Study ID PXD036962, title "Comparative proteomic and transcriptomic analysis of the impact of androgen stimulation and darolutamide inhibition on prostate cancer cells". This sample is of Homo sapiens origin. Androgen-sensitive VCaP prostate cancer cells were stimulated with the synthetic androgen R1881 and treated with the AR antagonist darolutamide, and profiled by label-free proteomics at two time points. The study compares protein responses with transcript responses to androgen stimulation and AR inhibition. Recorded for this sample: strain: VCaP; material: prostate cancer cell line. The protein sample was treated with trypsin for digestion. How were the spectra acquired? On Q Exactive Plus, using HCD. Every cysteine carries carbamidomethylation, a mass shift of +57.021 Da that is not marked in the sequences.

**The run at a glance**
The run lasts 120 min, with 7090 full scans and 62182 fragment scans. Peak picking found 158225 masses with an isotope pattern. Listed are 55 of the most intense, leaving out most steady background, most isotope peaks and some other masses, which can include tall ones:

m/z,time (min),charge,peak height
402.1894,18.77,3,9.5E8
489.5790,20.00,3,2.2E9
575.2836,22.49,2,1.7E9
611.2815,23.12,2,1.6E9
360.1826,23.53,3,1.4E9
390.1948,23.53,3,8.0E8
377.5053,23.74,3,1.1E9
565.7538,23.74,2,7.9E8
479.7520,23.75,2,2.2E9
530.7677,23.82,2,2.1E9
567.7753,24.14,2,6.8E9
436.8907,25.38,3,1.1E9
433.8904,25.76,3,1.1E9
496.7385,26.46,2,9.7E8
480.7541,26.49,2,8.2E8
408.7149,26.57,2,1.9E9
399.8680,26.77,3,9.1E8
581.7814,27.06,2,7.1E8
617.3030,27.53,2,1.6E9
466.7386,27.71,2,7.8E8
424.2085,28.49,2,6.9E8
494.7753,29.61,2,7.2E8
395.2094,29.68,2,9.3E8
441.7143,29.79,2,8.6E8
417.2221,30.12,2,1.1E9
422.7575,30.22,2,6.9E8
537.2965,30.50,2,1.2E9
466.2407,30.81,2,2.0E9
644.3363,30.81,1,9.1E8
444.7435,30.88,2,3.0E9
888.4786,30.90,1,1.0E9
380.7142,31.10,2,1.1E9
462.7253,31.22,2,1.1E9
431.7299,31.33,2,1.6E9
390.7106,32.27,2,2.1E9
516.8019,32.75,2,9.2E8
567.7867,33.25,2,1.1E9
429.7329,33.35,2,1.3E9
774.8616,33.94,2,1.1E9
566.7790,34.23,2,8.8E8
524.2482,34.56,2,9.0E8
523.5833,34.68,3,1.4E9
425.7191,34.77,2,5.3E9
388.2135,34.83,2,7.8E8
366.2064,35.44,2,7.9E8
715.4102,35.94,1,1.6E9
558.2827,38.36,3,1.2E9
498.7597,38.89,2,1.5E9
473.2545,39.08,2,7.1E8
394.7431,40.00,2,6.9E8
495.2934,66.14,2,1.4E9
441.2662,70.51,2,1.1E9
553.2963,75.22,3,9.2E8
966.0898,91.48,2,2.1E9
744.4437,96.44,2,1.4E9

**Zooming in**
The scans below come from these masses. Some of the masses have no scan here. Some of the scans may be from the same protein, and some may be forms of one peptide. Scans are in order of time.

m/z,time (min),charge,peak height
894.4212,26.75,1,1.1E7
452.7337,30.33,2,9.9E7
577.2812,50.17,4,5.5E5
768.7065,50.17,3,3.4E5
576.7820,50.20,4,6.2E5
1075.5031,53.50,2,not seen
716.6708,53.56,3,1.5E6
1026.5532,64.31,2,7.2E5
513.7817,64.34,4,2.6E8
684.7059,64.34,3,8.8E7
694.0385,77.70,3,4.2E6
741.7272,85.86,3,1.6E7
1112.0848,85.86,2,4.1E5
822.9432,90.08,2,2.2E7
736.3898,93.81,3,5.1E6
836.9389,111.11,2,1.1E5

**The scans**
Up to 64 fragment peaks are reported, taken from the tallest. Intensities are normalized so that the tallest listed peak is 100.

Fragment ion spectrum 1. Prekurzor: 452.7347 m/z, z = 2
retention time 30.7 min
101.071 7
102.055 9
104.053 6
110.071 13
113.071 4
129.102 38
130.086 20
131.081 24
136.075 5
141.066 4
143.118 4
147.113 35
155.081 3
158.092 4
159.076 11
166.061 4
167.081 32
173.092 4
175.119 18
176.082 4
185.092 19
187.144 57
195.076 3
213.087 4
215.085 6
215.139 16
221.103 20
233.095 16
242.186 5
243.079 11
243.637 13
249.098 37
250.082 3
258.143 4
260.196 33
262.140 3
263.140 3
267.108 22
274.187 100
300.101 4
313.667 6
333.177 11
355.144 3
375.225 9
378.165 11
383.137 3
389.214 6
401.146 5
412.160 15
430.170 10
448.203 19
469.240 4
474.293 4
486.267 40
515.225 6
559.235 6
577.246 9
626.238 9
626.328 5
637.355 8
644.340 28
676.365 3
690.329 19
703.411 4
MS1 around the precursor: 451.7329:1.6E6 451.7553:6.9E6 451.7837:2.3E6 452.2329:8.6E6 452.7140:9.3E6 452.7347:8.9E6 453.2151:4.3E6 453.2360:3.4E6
Proposed peptide: TLIEN[Deamidated]GEK
Assignment confidence: good, 95%
Source protein: Nuclear pore glycoprotein p62 (NUP62, P37198)
Matched peaks: imm E at 102.055, y1-H2O at 129.102, y1-NH3 at 130.086, y1 at 147.113, a2 at 187.144, b2 at 215.139, y2-H2O at 258.143, y3 at 333.177, y4 at 448.203, y5-H2O at 559.235, y5 at 577.246, y6 at 690.329

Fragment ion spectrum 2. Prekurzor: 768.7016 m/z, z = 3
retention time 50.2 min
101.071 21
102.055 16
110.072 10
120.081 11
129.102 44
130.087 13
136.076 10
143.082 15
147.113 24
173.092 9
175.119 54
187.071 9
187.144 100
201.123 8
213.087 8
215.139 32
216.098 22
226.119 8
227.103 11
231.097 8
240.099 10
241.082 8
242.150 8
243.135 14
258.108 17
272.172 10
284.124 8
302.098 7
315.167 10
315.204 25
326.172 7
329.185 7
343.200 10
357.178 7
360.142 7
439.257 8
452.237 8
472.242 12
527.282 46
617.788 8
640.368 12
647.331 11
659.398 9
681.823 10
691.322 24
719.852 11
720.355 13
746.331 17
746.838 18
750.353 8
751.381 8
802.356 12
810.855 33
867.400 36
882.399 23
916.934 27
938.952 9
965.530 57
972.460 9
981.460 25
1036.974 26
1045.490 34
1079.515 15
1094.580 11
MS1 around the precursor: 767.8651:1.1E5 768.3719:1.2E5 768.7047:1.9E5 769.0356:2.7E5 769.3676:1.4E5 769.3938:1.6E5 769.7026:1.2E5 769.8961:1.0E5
Proposed peptide: TIQEVLEEQSEDEDREAKR
Assignment confidence: firm, 99%
Source protein: DNA ligase 1 (LIG1, P18858)
Matched peaks: imm Q at 101.071, imm E at 102.055, y1 at 175.119, a2 at 187.144, b2 at 215.139, internal QS at 216.098, internal QE-H2O at 240.099, internal IQ at 242.150, internal LE at 243.135, internal QE at 258.108, a3 at 315.204, b3-NH3 at 326.172, internal EAK at 329.185, b3 at 343.200, internal QEV at 357.178, y7^2+ at 452.237, b4 at 472.242, y10^2+ at 617.788, y5 at 659.398, y11^2+ at 681.823, y12^2+ at 746.331, y12^2+ isotope at 746.838, y13-NH3^2+ at 802.356, y13^2+ at 810.855, y14^2+ at 867.400, y15^2+ at 916.934, y16-H2O^2+ at 972.460, y16^2+ at 981.460, y17-NH3^2+ at 1036.974, y17^2+ at 1045.490

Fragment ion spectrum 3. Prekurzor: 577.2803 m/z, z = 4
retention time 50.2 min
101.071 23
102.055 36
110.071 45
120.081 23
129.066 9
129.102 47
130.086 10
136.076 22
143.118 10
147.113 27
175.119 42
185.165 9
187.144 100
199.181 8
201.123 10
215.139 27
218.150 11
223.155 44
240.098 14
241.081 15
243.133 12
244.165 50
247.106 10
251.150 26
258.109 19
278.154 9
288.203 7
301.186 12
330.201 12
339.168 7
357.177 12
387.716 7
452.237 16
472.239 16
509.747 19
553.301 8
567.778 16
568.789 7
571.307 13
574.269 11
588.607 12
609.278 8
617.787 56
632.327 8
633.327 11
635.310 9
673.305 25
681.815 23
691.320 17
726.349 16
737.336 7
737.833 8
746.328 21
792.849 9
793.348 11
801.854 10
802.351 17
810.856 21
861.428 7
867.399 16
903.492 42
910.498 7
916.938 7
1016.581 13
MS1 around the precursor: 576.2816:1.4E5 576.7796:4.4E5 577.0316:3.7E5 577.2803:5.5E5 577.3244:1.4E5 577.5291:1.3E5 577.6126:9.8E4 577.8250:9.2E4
Proposed peptide: TIQEVLEEQSEDEDREAKR isolated at M+2
Assignment confidence: firm, 99%
Source protein: DNA ligase 1 (LIG1, P18858)
Matched peaks: imm Q at 101.071, imm E at 102.055, y1 at 175.119, a2 at 187.144, b2 at 215.139, internal QE-H2O at 240.098, internal LE at 243.133, internal QE at 258.109, y5^2+ at 330.201, internal QEV-H2O at 339.168, internal QEV at 357.177, y6^2+ at 387.716, y7^2+ at 452.237, b4 at 472.239, y8^2+ at 509.747, b5-H2O at 553.301, b5 at 571.307, y9^2+ at 574.269, y10-NH3^2+ at 609.278, y10^2+ at 617.787, y11-NH3^2+ at 673.305, y11^2+ at 681.815, y12-H2O^2+ at 737.336, y12-H2O^2+ isotope at 737.833, y12^2+ at 746.328, y13-H2O^2+ at 801.854, y13-NH3^2+ at 802.351, y13^2+ at 810.856, y14^2+ at 867.399, y15^2+ at 916.938

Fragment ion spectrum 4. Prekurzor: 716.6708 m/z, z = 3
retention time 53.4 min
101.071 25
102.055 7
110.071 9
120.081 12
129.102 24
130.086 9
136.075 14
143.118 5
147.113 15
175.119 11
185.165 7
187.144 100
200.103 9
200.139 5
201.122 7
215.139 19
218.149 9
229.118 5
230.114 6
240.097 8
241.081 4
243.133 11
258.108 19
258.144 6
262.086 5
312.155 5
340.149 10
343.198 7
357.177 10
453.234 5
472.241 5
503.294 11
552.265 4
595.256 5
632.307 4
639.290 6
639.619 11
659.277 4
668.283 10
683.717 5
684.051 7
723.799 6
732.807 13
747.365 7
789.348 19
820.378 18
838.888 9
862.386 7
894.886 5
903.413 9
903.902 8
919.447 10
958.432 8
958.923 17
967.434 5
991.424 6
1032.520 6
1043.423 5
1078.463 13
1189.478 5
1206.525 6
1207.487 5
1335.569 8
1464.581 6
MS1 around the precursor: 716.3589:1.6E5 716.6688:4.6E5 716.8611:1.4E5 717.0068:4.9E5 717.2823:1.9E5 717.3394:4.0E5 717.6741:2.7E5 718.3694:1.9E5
Relative to scan 2, the neutral mass is about 156.09 Da lighter. Shared peaks include scan 2's b2, b3 and b4. Shifted by that mass, divided by the ion's charge: scan 2's y5 to 503.294 (y4 here), y12^2+ to 668.283 (y11^2+ here), y13^2+ to 732.807 (y12^2+ here), y14^2+ to 789.348 (y13^2+ here), y15^2+ to 838.888 (y14^2+ here).
Proposed peptide: TIQEVLEEQSEDEDREAK
Assignment confidence: firm, 99%
Source protein: DNA ligase 1 (LIG1, P18858)
Matched peaks: imm Q at 101.071, imm E at 102.055, y1-H2O at 129.102, y1-NH3 at 130.086, y1 at 147.113, a2 at 187.144, y2-H2O at 200.139, y2-NH3 at 201.122, b2 at 215.139, y2 at 218.149, internal EV at 229.118, internal QE-CO at 230.114, internal QE-H2O at 240.097, internal LE at 243.133, internal QE at 258.108, b3 at 343.198, internal QEV at 357.177, b4 at 472.241, y4 at 503.294, y10-NH3^2+ at 595.256, y11-H2O^2+ at 659.277, y11^2+ at 668.283, y12-H2O^2+ at 723.799, y12^2+ at 732.807, y6 at 747.365, y13^2+ at 789.348, y14^2+ at 838.888, y7 at 862.386, y15-NH3^2+ at 894.886, y15^2+ at 903.413, y16-H2O^2+ at 958.432, y16-NH3^2+ at 958.923, y16^2+ at 967.434, y8 at 991.424, y9 at 1078.463, y10 at 1206.525, y11 at 1335.569

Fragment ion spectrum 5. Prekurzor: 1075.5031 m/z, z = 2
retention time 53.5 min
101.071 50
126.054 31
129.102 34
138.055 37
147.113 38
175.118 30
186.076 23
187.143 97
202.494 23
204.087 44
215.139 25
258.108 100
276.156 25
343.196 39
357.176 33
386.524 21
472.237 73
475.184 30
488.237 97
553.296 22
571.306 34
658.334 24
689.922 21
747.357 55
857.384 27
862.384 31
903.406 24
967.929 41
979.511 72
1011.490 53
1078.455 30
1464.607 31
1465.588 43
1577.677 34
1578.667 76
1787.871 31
Proposed peptide: TIQEVLEEQSEDEDREAK isolated at M+2
Assignment confidence: fair, 70%
Runners-up: TIQEVLEEQ[Deamidated]SEDEDREAK isolated at M+1, speculative, 30%
The 1 Da shift has two readings: isotope or deamidation.
Source protein: DNA ligase 1 (LIG1, P18858)
Matched peaks, taking the likeliest candidate: imm Q at 101.071, y1-H2O at 129.102, y1 at 147.113, a2 at 187.143, b2 at 215.139, b3 at 343.196, internal QEV at 357.176, b4 at 472.237, b5-H2O at 553.296, b5 at 571.306, y6 at 747.357, y7 at 862.384, y15^2+ at 903.406, y9 at 1078.455, y12 at 1464.607, y13 at 1577.677, y13 isotope at 1578.667

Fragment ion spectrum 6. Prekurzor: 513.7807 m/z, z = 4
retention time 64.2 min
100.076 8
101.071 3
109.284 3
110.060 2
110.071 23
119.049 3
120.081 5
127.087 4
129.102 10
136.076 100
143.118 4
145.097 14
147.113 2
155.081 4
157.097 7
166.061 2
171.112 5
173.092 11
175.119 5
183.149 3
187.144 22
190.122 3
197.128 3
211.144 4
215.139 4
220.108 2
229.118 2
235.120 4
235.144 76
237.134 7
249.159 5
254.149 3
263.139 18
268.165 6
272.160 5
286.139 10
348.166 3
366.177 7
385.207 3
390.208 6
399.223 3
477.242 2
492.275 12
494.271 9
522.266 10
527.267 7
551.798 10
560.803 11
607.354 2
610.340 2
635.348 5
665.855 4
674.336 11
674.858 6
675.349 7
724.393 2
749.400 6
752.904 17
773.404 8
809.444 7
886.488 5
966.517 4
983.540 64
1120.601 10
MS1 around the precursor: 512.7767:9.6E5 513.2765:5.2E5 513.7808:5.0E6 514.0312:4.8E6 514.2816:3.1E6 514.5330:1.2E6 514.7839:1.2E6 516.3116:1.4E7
Proposed peptide: YVATLGVEVHPLVFHTNR
Assignment confidence: firm, 99%
Source protein: GTP-binding nuclear protein Ran (RAN, P62826)
Matched peaks: imm H at 110.071, imm F at 120.081, internal GV-CO at 129.102, imm Y at 136.076, internal VA-CO at 143.118, internal AT-CO at 145.097, internal AT-H2O at 155.081, internal GV at 157.097, internal VA at 171.112, internal AT at 173.092, y1 at 175.119, internal PL-CO at 183.149, internal TL-CO at 187.144, internal TL-H2O at 197.128, internal PL at 211.144, internal TL at 215.139, internal VE at 229.118, internal HP at 235.120, a2 at 235.144, internal VH at 237.134, internal VAT-H2O at 254.149, b2 at 263.139, internal VAT at 272.160, internal GVE at 286.139, internal EVH-H2O at 348.166, internal EVH at 366.177, internal GVEV at 385.207, y3 at 390.208, internal LGVE at 399.223, y8^2+ at 492.275, y4 at 527.267, y9-H2O^2+ at 551.798, y9^2+ at 560.803, y10^2+ at 610.340, y11-H2O^2+ at 665.855, y5 at 674.336, y11^2+ at 674.858, y12^2+ at 724.393, y13^2+ at 752.904, y6 at 773.404, y14^2+ at 809.444, y7 at 886.488, y8-NH3 at 966.517, y8 at 983.540, y9 at 1120.601

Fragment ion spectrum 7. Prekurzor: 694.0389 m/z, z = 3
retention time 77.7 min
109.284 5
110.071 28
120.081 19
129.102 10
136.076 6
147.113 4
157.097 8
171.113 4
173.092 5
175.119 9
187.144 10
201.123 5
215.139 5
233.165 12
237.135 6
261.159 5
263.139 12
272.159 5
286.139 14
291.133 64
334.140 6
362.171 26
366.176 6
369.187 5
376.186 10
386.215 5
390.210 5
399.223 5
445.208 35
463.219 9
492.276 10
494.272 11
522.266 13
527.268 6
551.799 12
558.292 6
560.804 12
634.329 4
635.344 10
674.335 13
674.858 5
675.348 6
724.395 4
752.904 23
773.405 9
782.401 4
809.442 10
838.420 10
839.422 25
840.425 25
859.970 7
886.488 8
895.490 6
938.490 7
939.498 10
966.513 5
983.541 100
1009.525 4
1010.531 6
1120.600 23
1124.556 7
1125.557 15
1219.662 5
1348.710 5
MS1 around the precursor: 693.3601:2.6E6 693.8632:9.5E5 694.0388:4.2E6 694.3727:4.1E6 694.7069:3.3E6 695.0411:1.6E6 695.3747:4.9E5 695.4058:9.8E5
Against scan 6, the neutral mass is about 28.00 Da heavier. Shared peaks include that scan's y8, y8^2+, y9, y9^2+, y11^2+, y12^2+, y13^2+ and y14^2+. Moved by the same mass: that scan's b2 to 291.133.
Proposed peptide: [Formyl]-YVATLGVEVHPLVFHTNR
Assignment confidence: good, 85%
Source protein: GTP-binding nuclear protein Ran (RAN, P62826)
Matched peaks: imm H at 110.071, imm F at 120.081, internal GV-CO at 129.102, imm Y at 136.076, internal GV at 157.097, internal VA at 171.113, internal AT at 173.092, y1 at 175.119, internal TL-CO at 187.144, internal TL at 215.139, internal VH at 237.135, a2 at 263.139, internal VAT at 272.159, internal GVE at 286.139, b2 at 291.133, b3 at 362.171, internal EVH at 366.176, y3 at 390.210, internal LGVE at 399.223, b4-H2O at 445.208, b4 at 463.219, y8^2+ at 492.276, y4 at 527.268, y9-H2O^2+ at 551.799, b5-H2O at 558.292, y9^2+ at 560.804, y5 at 674.335, y11^2+ at 674.858, y12^2+ at 724.395, y13^2+ at 752.904, y6 at 773.405, y14^2+ at 809.442, y15^2+ at 859.970, y7 at 886.488, y16^2+ at 895.490, y8-NH3 at 966.513, y8 at 983.541, y9 at 1120.600, y10 at 1219.662, y11 at 1348.710

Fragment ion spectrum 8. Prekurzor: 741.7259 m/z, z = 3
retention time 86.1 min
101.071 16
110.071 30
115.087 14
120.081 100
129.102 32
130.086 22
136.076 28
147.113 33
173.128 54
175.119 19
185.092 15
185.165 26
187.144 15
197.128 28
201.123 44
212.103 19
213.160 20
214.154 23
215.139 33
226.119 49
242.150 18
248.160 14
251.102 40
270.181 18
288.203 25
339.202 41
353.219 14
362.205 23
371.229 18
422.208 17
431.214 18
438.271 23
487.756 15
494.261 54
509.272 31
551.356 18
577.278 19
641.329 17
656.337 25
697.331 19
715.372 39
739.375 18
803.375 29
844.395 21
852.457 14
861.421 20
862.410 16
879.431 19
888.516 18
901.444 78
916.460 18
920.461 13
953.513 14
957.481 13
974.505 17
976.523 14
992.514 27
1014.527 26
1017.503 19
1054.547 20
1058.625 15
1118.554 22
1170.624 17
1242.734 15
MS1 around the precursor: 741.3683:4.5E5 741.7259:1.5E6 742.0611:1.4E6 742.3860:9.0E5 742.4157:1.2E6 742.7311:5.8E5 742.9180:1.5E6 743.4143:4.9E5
Proposed peptide: QLGAHSPSTLLTTLM[Oxidation]FFNTK
Assignment confidence: good, 90%
Source protein: Transcriptional regulator QRICH1 (QRICH1, Q2TAL8)
Matched peaks: a1 at 101.071, imm H at 110.071, imm F at 120.081, y1-H2O at 129.102, y1-NH3 at 130.086, y1 at 147.113, a2 at 214.154, b2 at 242.150, y2 at 248.160, y3 at 362.205, b9-H2O^2+ at 431.214, b10-H2O^2+ at 487.756, y4 at 509.272, b6-NH3 at 577.278, y5 at 656.337, y6-CH4SO at 739.375, y6 at 803.375, y7-CH4SO at 852.457, b9-H2O at 861.421, b9-NH3 at 862.410, b9 at 879.431, y7 at 916.460, y8-CH4SO at 953.513, b10-H2O at 974.505, b10 at 992.514, y8 at 1017.503, y9 at 1118.554

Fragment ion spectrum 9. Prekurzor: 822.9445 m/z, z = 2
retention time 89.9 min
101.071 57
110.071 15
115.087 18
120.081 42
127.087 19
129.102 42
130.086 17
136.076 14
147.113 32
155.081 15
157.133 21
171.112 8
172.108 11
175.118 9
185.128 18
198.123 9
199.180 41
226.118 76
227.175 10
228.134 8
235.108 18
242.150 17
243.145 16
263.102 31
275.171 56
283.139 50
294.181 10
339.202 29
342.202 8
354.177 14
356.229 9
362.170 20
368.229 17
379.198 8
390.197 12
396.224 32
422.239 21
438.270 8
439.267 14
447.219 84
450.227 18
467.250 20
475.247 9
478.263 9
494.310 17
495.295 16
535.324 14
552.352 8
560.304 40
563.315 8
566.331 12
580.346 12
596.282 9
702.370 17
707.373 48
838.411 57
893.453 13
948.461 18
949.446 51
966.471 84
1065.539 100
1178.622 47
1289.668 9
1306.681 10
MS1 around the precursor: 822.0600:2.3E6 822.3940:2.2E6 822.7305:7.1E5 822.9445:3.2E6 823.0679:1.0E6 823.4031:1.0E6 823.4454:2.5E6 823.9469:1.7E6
Proposed peptide: LAGPQLVQMFIGDGAK
Assignment confidence: firm, 99%
Source protein: 26S proteasome regulatory subunit 6A (PSMC3, P17980)
Matched peaks: imm Q at 101.071, imm F at 120.081, internal GP-CO at 127.087, y1-H2O at 129.102, y1-NH3 at 130.086, y1 at 147.113, internal GP at 155.081, a2 at 157.133, internal IG at 171.112, b2 at 185.128, internal PQ-CO at 198.123, internal PQ at 226.118, internal VQ at 228.134, b3 at 242.150, y3 at 275.171, internal GPQ at 283.139, b4 at 339.202, internal AGPQ at 354.177, y4 at 390.197, internal GPQL at 396.224, internal PQLV at 438.270, y5 at 447.219, a6 at 552.352, y6 at 560.304, b6-NH3 at 563.315, internal PQLVQ at 566.331, b6 at 580.346, y13^2+ at 702.370, y7 at 707.373, y8 at 838.411, y9-H2O at 948.461, y9-NH3 at 949.446, y9 at 966.471, y10 at 1065.539, y11 at 1178.622, y12 at 1306.681

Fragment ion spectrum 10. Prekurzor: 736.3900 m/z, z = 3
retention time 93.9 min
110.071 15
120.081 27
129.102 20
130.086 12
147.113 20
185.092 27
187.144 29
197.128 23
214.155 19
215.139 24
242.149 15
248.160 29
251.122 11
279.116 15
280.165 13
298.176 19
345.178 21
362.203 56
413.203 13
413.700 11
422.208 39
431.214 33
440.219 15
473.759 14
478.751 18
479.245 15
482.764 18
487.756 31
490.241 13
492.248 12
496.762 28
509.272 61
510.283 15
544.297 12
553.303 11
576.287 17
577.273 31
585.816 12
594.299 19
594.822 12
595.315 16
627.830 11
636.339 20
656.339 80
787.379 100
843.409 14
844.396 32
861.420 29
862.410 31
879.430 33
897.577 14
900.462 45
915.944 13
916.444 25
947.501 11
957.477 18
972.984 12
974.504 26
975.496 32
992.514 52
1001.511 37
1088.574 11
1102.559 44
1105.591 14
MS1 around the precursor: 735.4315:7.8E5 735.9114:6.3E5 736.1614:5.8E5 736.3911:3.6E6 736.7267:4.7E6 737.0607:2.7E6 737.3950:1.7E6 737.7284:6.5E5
Against scan 8, this peptide measures about 16.01 Da lighter. The peaks in common include that scan's b2, b9, b10, y1, y2, y3, y4 and y5. Shifted by that mass: scan 8's y6 to 787.379, y7 to 900.462, y8 to 1001.511, y9 to 1102.559.
Proposed peptide: QLGAHSPSTLLTTLMFFNTK
Assignment confidence: firm, 99%
Source protein: Transcriptional regulator QRICH1 (QRICH1, Q2TAL8)
Matched peaks: imm H at 110.071, imm F at 120.081, y1-H2O at 129.102, y1-NH3 at 130.086, y1 at 147.113, internal SP at 185.092, internal TL-CO at 187.144, internal TL-H2O at 197.128, a2 at 214.155, internal TL at 215.139, b2 at 242.149, y2 at 248.160, internal MF-CO at 251.122, internal MF at 279.116, y3-NH3 at 345.178, y3 at 362.203, b9-H2O^2+ at 431.214, b9^2+ at 440.219, b10-H2O^2+ at 487.756, b5-NH3 at 490.241, y4-NH3 at 492.248, b10^2+ at 496.762, y4 at 509.272, b11-H2O^2+ at 544.297, b11^2+ at 553.303, b6-H2O at 576.287, b6-NH3 at 577.273, b6 at 594.299, b12-H2O^2+ at 594.822, b12-NH3^2+ at 595.315, y5 at 656.339, y6 at 787.379, b9-H2O at 861.420, b9-NH3 at 862.410, b9 at 879.430, y7 at 900.462, b10-H2O at 974.504, b10-NH3 at 975.496, b10 at 992.514, y8 at 1001.511, b11-NH3 at 1088.574, y9 at 1102.559, b11 at 1105.591

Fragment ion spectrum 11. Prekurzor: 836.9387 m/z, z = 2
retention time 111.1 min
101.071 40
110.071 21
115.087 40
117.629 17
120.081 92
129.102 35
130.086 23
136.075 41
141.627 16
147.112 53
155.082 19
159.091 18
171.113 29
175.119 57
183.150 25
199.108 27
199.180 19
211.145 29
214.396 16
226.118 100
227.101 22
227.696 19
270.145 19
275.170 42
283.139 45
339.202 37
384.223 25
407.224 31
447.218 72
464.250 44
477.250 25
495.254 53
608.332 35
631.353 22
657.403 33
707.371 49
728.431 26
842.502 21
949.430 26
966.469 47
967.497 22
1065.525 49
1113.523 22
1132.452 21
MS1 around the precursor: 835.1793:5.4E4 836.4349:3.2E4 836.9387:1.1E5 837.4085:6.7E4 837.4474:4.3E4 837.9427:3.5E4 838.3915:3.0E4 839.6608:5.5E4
Relative to scan 9, this peptide measures about 27.99 Da heavier. Recurring here: that scan's y1, y3, y5, y7 and y9. Shifted by that mass: that scan's b3 to 270.145, b6 to 608.332.
Proposed peptide: [Formyl]-LAGPQLVQMFIGDGAK
Assignment confidence: good, 90%
Source protein: 26S proteasome regulatory subunit 6A (PSMC3, P17980)
Matched peaks: imm Q at 101.071, imm F at 120.081, y1-H2O at 129.102, y1-NH3 at 130.086, y1 at 147.112, internal AGP at 226.118, b3 at 270.145, y3 at 275.170, internal GPQ at 283.139, internal PQL at 339.202, y5 at 447.218, b5 at 495.254, b6 at 608.332, y7 at 707.371, y9 at 966.469

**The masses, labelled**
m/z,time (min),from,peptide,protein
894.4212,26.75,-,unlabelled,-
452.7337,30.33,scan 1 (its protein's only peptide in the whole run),TLIEN[Deamidated]GEK,NUP62 (rests on one peptide)
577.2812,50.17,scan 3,TIQEVLEEQSEDEDREAKR isolated at M+2,LIG1
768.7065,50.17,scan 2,TIQEVLEEQSEDEDREAKR,LIG1
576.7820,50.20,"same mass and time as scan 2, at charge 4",TIQEVLEEQSEDEDREAKR,LIG1
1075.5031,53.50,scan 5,TIQEVLEEQSEDEDREAK isolated at M+2 (uncertain),LIG1
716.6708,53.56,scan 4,TIQEVLEEQSEDEDREAK,LIG1
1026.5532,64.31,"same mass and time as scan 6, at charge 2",YVATLGVEVHPLVFHTNR,RAN
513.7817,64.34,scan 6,YVATLGVEVHPLVFHTNR,RAN
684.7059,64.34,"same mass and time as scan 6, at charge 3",YVATLGVEVHPLVFHTNR,RAN
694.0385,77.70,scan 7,[Formyl]-YVATLGVEVHPLVFHTNR,RAN
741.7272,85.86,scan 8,QLGAHSPSTLLTTLM[Oxidation]FFNTK,QRICH1
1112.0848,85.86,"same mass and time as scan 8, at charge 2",QLGAHSPSTLLTTLM[Oxidation]FFNTK,QRICH1
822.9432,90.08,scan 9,LAGPQLVQMFIGDGAK,PSMC3
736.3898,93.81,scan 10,QLGAHSPSTLLTTLMFFNTK,QRICH1
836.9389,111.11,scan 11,[Formyl]-LAGPQLVQMFIGDGAK,PSMC3

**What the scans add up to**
- Scans 2, 3, 4 and 5: 2 peptides of DNA ligase 1 (LIG1, P18858). These scans cover residues 132-150 of its 919 residues.